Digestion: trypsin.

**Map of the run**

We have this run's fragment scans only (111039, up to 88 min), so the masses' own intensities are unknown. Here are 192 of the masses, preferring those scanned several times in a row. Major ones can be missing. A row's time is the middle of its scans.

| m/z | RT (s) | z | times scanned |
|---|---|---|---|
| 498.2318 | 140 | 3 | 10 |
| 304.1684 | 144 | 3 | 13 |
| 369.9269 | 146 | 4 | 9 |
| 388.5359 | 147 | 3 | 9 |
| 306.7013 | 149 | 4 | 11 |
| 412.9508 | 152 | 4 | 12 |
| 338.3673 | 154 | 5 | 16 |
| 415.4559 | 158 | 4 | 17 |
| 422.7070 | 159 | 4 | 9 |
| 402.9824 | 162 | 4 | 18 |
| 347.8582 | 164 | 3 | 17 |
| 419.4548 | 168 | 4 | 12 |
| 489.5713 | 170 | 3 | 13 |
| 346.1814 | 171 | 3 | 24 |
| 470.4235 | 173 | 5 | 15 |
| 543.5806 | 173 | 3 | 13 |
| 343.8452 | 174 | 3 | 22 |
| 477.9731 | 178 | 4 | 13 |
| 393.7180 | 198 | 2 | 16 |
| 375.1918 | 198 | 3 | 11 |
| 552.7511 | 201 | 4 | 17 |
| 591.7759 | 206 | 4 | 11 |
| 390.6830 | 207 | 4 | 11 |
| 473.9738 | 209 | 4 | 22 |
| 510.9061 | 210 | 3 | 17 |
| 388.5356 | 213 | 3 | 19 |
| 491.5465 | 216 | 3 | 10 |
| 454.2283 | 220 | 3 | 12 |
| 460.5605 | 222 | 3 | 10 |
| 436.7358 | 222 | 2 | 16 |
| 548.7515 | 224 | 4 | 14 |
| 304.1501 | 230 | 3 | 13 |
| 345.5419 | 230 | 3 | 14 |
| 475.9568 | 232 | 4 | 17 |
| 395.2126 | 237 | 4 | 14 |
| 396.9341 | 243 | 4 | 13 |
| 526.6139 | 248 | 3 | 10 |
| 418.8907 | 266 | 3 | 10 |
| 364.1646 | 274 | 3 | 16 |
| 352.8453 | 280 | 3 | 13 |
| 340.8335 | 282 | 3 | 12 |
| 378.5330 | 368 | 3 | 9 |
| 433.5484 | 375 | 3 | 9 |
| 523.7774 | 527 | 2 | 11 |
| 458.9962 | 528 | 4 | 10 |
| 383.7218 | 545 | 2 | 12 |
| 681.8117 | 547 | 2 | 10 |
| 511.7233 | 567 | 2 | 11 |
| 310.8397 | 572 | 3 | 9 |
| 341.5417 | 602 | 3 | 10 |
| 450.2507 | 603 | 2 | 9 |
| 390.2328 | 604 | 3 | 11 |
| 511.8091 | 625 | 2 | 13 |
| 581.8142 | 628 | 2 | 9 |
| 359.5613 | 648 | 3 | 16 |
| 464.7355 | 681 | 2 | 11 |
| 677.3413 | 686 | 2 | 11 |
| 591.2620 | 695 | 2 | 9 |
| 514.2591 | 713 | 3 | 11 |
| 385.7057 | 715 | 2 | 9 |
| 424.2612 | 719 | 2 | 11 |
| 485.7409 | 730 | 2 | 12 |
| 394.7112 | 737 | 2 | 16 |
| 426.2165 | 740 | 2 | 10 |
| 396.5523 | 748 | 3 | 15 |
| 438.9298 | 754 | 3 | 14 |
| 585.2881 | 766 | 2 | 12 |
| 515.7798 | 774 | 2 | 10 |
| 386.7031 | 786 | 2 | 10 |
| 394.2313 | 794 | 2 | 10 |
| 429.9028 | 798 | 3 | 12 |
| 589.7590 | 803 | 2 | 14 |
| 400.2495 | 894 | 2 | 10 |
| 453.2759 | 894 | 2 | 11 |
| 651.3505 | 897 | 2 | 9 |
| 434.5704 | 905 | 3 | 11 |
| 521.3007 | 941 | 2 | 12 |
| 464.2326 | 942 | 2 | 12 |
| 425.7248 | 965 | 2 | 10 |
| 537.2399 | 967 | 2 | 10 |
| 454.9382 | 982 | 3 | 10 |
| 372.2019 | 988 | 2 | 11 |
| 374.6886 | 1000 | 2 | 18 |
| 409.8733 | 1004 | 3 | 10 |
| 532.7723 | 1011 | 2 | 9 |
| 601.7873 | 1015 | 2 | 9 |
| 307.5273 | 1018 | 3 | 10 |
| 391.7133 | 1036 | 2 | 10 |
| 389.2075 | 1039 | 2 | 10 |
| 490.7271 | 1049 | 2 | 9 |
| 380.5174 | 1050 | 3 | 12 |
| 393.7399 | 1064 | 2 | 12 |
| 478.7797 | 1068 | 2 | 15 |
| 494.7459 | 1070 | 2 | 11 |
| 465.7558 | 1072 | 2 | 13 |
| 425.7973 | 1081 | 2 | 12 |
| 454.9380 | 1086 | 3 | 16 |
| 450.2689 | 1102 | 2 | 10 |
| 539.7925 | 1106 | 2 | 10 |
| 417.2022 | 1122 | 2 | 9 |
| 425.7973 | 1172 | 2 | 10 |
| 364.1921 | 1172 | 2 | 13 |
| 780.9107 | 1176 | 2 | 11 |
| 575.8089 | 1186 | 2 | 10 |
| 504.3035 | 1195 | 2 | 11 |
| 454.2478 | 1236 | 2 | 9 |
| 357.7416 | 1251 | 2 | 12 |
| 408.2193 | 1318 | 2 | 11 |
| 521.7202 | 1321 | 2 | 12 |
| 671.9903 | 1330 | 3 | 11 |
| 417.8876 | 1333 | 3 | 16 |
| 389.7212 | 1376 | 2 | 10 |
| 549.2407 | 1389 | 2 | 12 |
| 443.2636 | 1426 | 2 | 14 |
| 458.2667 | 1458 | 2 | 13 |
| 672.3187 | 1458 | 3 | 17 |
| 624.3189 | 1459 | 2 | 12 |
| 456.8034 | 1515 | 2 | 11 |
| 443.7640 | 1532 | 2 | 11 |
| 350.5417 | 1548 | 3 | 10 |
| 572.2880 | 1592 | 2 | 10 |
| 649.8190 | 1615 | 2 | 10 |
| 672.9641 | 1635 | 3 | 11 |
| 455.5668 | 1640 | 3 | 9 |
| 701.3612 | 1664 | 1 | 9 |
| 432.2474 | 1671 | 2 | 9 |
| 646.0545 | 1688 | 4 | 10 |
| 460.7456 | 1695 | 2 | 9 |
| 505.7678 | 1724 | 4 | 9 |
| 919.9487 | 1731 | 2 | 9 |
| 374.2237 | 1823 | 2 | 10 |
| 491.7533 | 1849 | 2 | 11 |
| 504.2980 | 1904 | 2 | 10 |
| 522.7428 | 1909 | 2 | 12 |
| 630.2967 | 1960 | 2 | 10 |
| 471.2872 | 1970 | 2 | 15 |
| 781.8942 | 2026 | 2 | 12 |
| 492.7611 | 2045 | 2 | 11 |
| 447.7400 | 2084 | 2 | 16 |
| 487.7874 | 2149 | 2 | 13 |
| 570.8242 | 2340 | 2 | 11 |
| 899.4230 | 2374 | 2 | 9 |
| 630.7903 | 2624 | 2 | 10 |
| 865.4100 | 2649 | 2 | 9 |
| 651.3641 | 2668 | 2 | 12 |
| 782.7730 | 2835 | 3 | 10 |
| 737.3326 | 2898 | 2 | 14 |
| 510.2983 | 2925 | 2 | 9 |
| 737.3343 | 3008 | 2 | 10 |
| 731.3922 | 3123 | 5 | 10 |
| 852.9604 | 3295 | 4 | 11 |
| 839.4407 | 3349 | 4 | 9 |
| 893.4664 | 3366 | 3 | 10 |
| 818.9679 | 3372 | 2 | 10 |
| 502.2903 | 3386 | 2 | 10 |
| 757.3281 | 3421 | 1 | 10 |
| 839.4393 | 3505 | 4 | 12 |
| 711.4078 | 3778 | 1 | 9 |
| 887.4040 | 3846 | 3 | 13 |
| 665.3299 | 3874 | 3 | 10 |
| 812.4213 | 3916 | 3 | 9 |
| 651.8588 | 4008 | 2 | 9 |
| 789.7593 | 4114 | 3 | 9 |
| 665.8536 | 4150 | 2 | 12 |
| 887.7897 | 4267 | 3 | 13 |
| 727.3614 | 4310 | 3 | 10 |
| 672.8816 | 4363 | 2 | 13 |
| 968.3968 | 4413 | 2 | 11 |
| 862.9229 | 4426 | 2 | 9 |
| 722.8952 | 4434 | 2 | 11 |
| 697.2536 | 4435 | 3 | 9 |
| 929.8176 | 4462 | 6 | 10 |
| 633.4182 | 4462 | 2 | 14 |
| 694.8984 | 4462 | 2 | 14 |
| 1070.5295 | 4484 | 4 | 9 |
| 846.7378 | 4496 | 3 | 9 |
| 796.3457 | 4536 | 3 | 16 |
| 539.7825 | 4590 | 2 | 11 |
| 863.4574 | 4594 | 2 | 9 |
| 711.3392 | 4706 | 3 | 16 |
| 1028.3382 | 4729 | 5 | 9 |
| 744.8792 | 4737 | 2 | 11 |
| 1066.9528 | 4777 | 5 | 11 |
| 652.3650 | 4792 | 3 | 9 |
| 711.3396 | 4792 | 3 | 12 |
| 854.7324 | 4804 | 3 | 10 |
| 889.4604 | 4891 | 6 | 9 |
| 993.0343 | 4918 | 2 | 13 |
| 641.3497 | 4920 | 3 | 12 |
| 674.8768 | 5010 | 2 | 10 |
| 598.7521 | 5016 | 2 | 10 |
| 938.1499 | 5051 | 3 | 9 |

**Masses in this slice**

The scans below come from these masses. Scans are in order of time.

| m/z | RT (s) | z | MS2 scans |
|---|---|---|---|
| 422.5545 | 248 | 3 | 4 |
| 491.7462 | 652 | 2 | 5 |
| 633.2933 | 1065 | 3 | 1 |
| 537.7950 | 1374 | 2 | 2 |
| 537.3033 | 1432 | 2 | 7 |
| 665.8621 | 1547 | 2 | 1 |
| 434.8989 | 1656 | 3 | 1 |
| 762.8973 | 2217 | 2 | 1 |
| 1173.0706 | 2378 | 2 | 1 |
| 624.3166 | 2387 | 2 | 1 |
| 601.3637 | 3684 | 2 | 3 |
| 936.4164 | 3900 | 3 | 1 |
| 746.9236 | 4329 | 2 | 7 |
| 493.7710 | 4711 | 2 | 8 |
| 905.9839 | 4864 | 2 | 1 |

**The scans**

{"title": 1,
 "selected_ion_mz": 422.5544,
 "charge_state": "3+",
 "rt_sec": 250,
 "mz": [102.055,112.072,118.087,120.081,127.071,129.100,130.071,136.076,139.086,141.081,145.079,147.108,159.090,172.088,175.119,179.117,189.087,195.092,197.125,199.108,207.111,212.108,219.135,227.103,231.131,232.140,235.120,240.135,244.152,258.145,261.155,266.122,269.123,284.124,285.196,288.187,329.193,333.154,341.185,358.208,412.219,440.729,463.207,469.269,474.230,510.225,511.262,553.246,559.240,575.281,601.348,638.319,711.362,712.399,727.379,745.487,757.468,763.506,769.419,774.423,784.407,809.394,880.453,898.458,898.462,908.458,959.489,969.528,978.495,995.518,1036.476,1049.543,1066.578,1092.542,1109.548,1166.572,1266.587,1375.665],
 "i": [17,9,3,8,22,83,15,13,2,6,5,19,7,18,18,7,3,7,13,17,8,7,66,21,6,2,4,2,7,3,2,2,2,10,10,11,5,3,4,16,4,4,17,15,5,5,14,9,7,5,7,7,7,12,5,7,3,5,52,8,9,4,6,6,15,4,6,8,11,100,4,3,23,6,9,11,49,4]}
Fragment assignments: 261.155 y2; 358.208 y3; 712.399 y6; 769.419 y7; 898.462 y8; 995.518 y9; 1109.548 y10; 1166.572 y11; 341.185 y3-NH3; 880.453 y8-H2O; 440.729 y8-H2O^2; 978.495 y9-NH3; 1092.542 y10-NH3; 575.281 y11-NH3^2; 139.086 b2-H2O; 129.100 a2; 269.123 int GNP; 284.124 int PEG; 412.219 int GPEK; 102.055 immonium E
Ranked matches:
- VGNPEGPEKPNK | 99%

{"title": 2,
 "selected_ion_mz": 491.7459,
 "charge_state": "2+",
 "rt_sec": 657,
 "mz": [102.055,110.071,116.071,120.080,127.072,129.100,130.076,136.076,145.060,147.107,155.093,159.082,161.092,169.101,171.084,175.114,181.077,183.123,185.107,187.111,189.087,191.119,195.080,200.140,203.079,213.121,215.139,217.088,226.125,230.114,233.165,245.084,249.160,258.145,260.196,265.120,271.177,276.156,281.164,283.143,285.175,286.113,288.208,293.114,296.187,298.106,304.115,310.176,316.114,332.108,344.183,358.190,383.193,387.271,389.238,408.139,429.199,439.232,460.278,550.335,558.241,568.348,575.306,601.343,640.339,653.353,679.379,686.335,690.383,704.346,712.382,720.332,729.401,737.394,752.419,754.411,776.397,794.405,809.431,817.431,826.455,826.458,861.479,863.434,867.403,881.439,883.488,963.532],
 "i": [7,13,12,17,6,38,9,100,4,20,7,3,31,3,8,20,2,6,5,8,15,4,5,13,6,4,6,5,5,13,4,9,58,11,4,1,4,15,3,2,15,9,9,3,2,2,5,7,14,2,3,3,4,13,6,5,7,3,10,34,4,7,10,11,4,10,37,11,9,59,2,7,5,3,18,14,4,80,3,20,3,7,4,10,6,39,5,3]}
Fragment assignments: 387.271 y3; 550.335 y4; 679.379 y5; 794.405 y6; 881.439 y7; 189.087 b2; 304.115 b3; 271.177 y2-NH3; 776.397 y6-H2O; 863.434 y7-H2O; 161.092 a2; 332.108 int SDE; 408.139 int DEY; 102.055 immonium E; 136.076 immonium Y
Ranked matches:
- TSDEYVLR | 99%

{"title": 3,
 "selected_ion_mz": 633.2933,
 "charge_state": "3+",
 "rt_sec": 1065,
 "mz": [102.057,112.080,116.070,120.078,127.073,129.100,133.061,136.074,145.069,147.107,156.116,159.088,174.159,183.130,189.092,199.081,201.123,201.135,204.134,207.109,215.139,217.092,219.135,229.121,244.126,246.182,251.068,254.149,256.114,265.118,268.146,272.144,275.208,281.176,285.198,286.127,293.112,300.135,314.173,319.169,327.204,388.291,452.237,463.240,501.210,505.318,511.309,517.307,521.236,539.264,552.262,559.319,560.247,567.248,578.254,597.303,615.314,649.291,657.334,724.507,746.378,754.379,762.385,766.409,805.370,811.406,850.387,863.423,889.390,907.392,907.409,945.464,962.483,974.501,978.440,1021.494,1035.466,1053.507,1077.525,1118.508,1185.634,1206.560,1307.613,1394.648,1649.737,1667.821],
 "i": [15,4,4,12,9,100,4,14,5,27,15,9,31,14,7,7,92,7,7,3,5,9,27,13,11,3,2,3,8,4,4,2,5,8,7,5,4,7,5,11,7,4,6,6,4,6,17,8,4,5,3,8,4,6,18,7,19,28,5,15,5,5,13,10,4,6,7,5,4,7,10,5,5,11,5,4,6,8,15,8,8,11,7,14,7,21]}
Fragment assignments: 319.169 y3; 521.236 y5; 578.254 y6; 649.291 y7; 762.385 y8; 863.423 y9; 229.121 b2; 567.248 b6; 850.387 b8; 907.409 b9; 978.440 b10; 1035.466 b11; 560.247 y6-H2O; 889.390 b9-H2O; 1118.508 b12-H2O; 102.057 a1; 201.123 a2
Ranked matches:
- EVHGGSPWGAGTIAGSDGSR | 90%

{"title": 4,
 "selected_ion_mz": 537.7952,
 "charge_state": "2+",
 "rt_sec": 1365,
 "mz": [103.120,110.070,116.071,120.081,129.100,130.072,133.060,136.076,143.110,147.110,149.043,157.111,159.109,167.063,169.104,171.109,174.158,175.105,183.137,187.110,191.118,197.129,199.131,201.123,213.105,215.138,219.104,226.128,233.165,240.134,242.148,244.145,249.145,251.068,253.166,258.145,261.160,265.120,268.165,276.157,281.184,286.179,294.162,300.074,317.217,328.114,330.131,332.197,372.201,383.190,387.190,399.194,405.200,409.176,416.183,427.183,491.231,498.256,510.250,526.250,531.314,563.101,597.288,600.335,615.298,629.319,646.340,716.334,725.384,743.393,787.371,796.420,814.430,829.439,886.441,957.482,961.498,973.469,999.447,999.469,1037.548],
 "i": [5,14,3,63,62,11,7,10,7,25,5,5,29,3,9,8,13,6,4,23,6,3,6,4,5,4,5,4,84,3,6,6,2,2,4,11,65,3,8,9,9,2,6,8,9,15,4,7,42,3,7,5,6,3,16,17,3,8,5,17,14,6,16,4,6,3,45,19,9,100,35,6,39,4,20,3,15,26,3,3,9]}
Fragment assignments: 317.217 y3; 531.314 y5; 646.340 y6; 743.393 y7; 372.201 y7^2; 814.430 y8; 961.498 y9; 261.160 b2; 332.197 b3; 201.123 y2-NH3; 629.319 y6-NH3; 725.384 y7-H2O; 796.420 y8-H2O; 233.165 a2; 328.114 int PN(+0.98)D; 330.131 int N(+0.98)DV; 427.183 int PN(+0.98)DV; 526.250 int PN(+0.98)DVV; 597.288 int PN(+0.98)DVVA; 120.081 immonium F
Ranked matches:
- IFAPN(+0.98)DVVAK | 99%

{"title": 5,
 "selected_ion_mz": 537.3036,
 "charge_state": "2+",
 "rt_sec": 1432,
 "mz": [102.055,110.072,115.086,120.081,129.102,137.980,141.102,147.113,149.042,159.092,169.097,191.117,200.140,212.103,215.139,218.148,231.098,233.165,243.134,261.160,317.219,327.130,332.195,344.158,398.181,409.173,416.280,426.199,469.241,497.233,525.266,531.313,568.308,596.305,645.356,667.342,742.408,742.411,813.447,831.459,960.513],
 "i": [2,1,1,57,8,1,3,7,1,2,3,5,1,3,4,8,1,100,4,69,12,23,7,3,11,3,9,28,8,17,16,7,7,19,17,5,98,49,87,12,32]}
Compared with scan 4, the neutral mass is about 0.98 Da lighter. Recurring here: that scan's b2, b3, y3 and y5. Shifted by that mass: scan 4's y6 to 645.356, y7 to 742.408, y8 to 813.447, y9 to 960.513.
Fragment assignments: 147.113 y1; 218.148 y2; 317.219 y3; 531.313 y5; 645.356 y6; 742.408 y7; 813.447 y8; 960.513 y9; 261.160 b2; 332.195 b3; 129.102 y1-H2O; 200.140 y2-H2O; 233.165 a2; 141.102 int AP-CO; 169.097 int AP; 212.103 int PN; 327.130 int PND; 426.199 int PNDV; 525.266 int PNDVV; 596.305 int PNDVVA; 120.081 immonium F
Ranked matches:
- IFAPNDVVAK | 99%

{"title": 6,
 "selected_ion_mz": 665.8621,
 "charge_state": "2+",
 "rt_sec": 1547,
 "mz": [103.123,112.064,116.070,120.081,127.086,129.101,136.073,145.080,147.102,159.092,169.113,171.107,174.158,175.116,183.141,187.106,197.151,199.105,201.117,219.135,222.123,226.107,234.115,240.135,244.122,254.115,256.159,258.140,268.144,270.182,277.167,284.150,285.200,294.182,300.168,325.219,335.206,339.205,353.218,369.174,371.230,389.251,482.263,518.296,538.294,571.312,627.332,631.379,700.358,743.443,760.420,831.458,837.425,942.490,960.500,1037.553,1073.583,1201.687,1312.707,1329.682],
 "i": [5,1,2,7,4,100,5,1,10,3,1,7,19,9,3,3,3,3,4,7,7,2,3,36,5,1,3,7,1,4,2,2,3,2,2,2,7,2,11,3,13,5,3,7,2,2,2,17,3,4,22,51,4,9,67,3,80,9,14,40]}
Fragment assignments: 175.116 y1; 389.251 y3; 518.296 y4; 631.379 y5; 760.420 y6; 831.458 y7; 960.500 y8; 1073.583 y9; 1201.687 y10; 258.140 b2; 371.230 b3; 571.312 b5; 700.358 b6; 942.490 b8; 240.135 b2-H2O; 353.218 b3-H2O; 482.263 b4-H2O
Ranked matches:
- EKLEAELETIR | 99%

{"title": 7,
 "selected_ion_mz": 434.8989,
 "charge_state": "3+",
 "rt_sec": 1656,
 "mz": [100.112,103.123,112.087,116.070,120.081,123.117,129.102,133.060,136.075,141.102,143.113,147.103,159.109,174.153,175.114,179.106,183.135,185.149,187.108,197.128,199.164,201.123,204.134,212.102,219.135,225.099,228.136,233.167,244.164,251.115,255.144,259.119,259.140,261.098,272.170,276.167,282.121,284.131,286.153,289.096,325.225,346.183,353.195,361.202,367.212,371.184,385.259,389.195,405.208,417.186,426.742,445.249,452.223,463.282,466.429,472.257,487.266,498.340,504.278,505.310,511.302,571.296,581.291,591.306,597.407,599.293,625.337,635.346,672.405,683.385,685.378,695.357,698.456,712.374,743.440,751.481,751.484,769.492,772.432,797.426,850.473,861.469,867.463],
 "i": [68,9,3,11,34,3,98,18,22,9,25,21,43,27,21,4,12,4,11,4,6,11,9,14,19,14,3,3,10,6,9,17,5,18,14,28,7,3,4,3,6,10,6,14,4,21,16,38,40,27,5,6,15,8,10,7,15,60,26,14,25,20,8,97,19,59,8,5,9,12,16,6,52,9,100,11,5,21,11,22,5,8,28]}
Fragment assignments: 276.167 y2; 405.208 y3; 504.278 y4; 591.306 y5; 225.099 b2; 282.121 b3; 452.223 b5; 599.293 b6; 712.374 b7; 259.140 y2-NH3; 581.291 b6-H2O; 571.296 a6; 228.136 int GIG; 112.087 immonium R-NH3; 120.081 immonium F
Ranked matches:
- SHGIGFISVETR | 99%

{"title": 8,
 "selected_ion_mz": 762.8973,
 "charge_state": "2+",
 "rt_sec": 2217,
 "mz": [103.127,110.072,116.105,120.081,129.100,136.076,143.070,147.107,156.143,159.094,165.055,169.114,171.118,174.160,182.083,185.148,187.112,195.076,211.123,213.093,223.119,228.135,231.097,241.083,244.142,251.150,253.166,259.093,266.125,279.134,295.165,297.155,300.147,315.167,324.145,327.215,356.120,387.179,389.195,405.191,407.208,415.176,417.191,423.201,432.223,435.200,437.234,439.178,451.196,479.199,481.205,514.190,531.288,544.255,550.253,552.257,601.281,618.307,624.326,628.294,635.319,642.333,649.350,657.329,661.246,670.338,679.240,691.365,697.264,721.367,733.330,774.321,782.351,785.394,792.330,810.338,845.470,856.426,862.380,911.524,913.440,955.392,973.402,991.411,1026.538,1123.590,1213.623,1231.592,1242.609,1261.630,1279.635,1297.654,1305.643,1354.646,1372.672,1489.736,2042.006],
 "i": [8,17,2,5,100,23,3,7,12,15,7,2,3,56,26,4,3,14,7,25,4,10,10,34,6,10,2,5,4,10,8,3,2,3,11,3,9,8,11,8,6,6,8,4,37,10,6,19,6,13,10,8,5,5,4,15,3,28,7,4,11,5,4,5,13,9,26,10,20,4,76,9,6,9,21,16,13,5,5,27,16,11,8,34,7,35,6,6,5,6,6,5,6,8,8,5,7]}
Fragment assignments: 182.083 y1; 279.134 y2; 544.255 y5; 657.329 y6; 785.394 y8; 856.426 y9; 913.440 y10; 1026.538 y11; 1123.590 y12; 1297.654 y14; 228.135 b2; 315.167 b3; 1279.635 y14-H2O; 297.155 b3-H2O; 110.072 immonium H; 136.076 immonium Y
Ranked matches:
- LNSSPLGAGALAGHPY | 99%

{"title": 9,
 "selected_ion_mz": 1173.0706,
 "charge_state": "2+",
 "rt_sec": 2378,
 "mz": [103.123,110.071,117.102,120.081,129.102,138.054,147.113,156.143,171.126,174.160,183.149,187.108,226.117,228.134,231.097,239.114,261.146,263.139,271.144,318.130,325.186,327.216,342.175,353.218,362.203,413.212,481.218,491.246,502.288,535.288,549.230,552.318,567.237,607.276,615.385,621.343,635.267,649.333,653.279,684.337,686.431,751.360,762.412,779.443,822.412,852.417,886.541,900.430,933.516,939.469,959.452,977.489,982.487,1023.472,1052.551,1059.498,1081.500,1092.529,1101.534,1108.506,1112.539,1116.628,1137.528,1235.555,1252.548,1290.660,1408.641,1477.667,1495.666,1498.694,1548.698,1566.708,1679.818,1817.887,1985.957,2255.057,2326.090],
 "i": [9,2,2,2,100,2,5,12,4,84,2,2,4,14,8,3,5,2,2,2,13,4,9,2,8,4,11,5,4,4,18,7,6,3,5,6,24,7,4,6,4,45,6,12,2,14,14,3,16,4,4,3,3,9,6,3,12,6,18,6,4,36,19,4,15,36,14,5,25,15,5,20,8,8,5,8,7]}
Fragment assignments: 147.113 y1; 362.203 y3; 491.246 y4; 751.360 y6; 852.417 y7; 1023.472 y9; 1137.528 y10; 1252.548 y11; 1408.641 y13; 1495.666 y14; 1566.708 y15; 1679.818 y16; 1059.498 y20^2; 228.134 b2; 342.175 b3; 552.318 b5; 779.443 b7; 129.102 y1-H2O; 1477.667 y14-H2O; 1548.698 y15-H2O; 1985.957 y19-H2O; 535.288 b5-NH3; 649.333 b6-NH3; 762.412 b7-NH3; 977.489 b10-NH3; 325.186 int NPL
Ranked matches:
- VQNPLNLASGVDNGNTPYETNK | 99%

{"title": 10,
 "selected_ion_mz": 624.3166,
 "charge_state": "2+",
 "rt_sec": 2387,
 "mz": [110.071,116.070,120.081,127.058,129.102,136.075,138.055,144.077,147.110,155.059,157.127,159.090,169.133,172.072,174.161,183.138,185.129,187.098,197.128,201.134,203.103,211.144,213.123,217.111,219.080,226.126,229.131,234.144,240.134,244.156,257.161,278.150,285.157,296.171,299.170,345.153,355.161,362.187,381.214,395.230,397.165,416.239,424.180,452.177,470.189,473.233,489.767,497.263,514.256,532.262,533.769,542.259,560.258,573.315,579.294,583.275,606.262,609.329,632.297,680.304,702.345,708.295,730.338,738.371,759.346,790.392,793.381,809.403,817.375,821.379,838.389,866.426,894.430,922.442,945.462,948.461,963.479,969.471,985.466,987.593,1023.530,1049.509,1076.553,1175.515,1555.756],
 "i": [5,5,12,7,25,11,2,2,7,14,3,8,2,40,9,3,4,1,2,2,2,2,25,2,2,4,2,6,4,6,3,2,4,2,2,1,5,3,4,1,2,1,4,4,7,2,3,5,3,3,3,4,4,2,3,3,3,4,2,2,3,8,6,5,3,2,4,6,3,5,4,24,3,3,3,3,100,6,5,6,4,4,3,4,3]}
Fragment assignments: 147.110 y1; 234.144 y2; 381.214 y3; 609.329 y5; 738.371 y6; 809.403 y7; 866.426 y8; 963.479 y9; 1076.553 y10; 172.072 b2; 285.157 b3; 129.102 y1-H2O; 945.462 y9-H2O; 473.233 y9-H2O^2; 144.077 a2; 257.161 a3; 211.144 int LP; 355.161 int PGAE; 470.189 int PGAED; 583.275 int PGAEDL; 120.081 immonium F
Ranked matches:
- GNLPGAEDLFSK | 99%

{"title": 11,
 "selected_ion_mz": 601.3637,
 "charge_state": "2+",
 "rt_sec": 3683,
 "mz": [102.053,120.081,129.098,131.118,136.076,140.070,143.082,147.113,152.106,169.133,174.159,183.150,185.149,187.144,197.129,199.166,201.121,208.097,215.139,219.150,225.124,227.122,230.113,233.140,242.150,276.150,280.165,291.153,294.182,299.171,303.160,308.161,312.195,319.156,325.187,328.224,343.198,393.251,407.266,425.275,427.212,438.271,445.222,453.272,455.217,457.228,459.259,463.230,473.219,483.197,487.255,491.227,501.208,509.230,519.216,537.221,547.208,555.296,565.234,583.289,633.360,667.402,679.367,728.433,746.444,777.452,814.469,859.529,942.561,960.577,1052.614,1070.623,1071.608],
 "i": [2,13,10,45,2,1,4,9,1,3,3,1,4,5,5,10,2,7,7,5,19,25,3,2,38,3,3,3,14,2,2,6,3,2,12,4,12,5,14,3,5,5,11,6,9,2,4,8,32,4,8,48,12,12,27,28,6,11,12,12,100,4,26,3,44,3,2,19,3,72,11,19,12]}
Fragment assignments: 147.113 y1; 294.182 y2; 407.266 y3; 633.360 y5; 746.444 y6; 859.529 y7; 960.577 y8; 242.150 b2; 343.198 b3; 728.433 y6-H2O; 942.561 y8-H2O; 1070.623 y9-H2O; 1071.608 y9-NH3; 225.124 b2-NH3; 325.187 b3-H2O; 438.271 b4-H2O; 777.452 b7-H2O; 187.144 int TI-CO; 197.129 int TI-H2O; 215.139 int TI; 230.113 int QT; 328.224 int TII; 425.275 int TIIP; 453.272 int IIPE; 487.255 int PEIF; 120.081 immonium F
Ranked matches:
- LQTIIPEIFK | 50%
- LQTILPEIFK | 50%

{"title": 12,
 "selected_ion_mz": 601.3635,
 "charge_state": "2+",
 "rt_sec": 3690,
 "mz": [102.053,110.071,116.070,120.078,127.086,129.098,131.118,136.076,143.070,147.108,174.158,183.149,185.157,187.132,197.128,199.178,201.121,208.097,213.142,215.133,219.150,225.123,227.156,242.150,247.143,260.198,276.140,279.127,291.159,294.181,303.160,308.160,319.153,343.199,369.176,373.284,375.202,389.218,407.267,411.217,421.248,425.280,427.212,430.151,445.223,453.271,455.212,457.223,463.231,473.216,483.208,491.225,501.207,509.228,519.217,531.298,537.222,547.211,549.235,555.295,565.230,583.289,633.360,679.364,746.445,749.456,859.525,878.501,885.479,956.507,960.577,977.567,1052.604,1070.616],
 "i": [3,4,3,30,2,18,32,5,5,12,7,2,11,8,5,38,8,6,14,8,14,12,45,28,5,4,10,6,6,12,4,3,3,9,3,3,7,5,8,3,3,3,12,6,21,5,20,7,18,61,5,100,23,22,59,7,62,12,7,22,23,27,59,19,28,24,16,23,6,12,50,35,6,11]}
Fragment assignments: 294.181 y2; 407.267 y3; 633.360 y5; 746.445 y6; 859.525 y7; 960.577 y8; 242.150 b2; 343.199 b3; 1070.616 y9-H2O; 225.123 b2-NH3; 453.271 int IIPE; 120.078 immonium F
Ranked matches:
- LQTIIPEIFK | 50%
- LQTILPEIFK | 50%

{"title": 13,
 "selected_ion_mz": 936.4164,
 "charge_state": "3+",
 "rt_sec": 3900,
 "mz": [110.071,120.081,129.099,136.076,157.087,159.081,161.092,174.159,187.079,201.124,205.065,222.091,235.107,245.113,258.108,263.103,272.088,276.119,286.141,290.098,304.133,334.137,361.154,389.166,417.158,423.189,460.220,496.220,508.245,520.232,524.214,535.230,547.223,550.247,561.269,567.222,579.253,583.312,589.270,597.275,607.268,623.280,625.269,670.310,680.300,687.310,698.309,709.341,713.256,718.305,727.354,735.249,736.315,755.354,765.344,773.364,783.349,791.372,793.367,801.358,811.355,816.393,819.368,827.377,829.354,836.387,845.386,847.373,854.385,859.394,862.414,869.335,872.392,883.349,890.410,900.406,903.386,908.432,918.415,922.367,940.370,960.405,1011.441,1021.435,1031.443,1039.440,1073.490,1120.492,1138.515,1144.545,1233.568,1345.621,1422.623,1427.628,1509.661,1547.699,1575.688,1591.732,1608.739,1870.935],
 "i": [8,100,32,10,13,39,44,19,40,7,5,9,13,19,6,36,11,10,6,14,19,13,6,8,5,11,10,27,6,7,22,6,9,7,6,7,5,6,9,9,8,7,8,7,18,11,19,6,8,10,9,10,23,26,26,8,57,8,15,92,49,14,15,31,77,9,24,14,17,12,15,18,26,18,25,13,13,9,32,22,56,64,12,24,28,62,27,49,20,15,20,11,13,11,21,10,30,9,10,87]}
Fragment assignments: 161.092 y2; 276.119 y3; 423.189 y4; 1120.492 y11; 1233.568 y12; 304.133 b3; 361.154 b4; 524.214 b5; 625.269 b6; 869.335 b8; 940.370 b9; 1039.440 b10; 1138.515 b11; 258.108 y3-H2O; 460.220 b5-CH4SO; 561.269 b6-CH4SO; 922.367 b9-H2O; 1021.435 b10-H2O; 496.220 a5; 597.275 a6; 1011.441 a10; 272.088 int SSD-H2O; 286.141 int DAV; 290.098 int SSD; 334.137 int FDA; 389.166 int VSSD; 417.158 int TEDA; 110.071 immonium H; 120.081 immonium F; 136.076 immonium Y
Ranked matches:
- GVM(+15.99)GYTEDAVVSSDFLGDTHSSIFDAA | 99%

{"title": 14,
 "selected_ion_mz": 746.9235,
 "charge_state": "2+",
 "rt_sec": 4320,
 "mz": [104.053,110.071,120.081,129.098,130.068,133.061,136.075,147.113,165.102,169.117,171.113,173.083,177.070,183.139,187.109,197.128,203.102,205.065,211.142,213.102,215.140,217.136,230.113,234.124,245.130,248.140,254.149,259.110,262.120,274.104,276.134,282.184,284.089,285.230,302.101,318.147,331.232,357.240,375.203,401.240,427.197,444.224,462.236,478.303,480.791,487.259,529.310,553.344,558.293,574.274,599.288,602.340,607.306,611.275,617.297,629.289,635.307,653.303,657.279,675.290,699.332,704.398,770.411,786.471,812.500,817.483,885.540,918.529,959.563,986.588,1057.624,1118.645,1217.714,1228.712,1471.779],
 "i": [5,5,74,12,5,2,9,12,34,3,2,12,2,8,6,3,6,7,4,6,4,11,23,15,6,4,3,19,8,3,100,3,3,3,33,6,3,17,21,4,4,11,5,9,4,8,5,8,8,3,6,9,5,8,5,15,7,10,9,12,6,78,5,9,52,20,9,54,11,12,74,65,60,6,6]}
Fragment assignments: 147.113 y1; 331.232 y3; 478.303 y4; 704.398 y6; 817.483 y7; 918.529 y8; 1118.645 y10; 1217.714 y11; 276.134 b2; 375.203 b3; 462.236 b4; 259.110 b2-NH3; 444.224 b4-H2O; 558.293 b5-NH3; 248.140 a2; 187.109 int VS; 197.128 int IT-H2O; 211.142 int LP; 215.140 int IT; 401.240 int VSIT; 487.259 int LPEF; 120.081 immonium F
Ranked matches:
- FQVSITLPEFLAK | 99%

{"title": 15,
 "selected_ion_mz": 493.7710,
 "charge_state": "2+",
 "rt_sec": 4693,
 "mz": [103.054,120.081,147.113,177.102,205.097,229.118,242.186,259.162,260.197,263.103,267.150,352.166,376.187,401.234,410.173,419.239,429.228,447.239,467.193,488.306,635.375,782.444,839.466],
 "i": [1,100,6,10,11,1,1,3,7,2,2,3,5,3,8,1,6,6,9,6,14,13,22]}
Fragment assignments: 147.113 y1; 260.197 y2; 488.306 y4; 635.375 y5; 782.444 y6; 839.466 y7; 205.097 b2; 352.166 b3; 242.186 y2-H2O; 177.102 a2; 229.118 int DI; 263.103 int FD; 376.187 int FDI; 410.173 int FFD; 467.193 int GFFD; 120.081 immonium F
Ranked matches:
- FGFFDILK | 99%

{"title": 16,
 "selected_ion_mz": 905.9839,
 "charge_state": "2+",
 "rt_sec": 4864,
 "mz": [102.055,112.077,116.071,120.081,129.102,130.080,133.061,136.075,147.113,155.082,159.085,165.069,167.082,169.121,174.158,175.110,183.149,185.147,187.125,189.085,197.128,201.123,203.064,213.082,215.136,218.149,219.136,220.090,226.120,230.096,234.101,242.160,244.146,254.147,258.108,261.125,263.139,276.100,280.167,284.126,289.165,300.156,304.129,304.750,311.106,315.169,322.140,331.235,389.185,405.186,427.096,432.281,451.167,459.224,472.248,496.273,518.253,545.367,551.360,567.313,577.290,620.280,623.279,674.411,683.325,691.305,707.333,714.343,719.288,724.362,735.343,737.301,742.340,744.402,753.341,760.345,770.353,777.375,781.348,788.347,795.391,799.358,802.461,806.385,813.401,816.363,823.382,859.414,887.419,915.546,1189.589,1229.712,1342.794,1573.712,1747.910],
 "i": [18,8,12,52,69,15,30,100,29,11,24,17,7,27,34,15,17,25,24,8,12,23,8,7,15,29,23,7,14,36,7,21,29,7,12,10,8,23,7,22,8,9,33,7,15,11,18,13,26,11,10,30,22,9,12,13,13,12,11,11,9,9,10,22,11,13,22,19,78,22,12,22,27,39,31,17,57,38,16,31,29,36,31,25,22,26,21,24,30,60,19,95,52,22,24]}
Fragment assignments: 147.113 y1; 218.149 y2; 331.235 y3; 432.281 y4; 545.367 y5; 674.411 y6; 802.461 y7; 915.546 y8; 1229.712 y11; 1342.794 y12; 322.140 b3; 129.102 y1-H2O; 201.123 y2-NH3; 304.129 b3-H2O; 451.167 b4-H2O; 315.169 int LSN; 102.055 immonium E; 136.075 immonium Y
Ranked matches:
- GTYM(+15.99)LSNLLQELTIAK | 50%
- GTYM(+15.99)LSNLLQELTLAK | 50%

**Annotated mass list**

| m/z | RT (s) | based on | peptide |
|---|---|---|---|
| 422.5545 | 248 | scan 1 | VGNPEGPEKPNK |
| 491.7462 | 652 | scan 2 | TSDEYVLR |
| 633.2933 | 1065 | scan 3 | EVHGGSPWGAGTIAGSDGSR |
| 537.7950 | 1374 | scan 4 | IFAPN(+0.98)DVVAK |
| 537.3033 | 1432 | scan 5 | IFAPNDVVAK |
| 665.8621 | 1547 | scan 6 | EKLEAELETIR |
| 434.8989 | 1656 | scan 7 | SHGIGFISVETR |
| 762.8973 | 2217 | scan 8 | LNSSPLGAGALAGHPY |
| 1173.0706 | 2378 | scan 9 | VQNPLNLASGVDNGNTPYETNK |
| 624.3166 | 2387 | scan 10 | GNLPGAEDLFSK |
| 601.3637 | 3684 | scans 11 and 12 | LQTIIPEIFK (I or L uncertain) |
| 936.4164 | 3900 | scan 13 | GVM(+15.99)GYTEDAVVSSDFLGDTHSSIFDAA |
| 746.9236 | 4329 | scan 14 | FQVSITLPEFLAK |
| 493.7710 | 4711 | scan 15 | FGFFDILK |
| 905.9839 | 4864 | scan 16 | GTYM(+15.99)LSNLLQELTIAK (I or L uncertain) |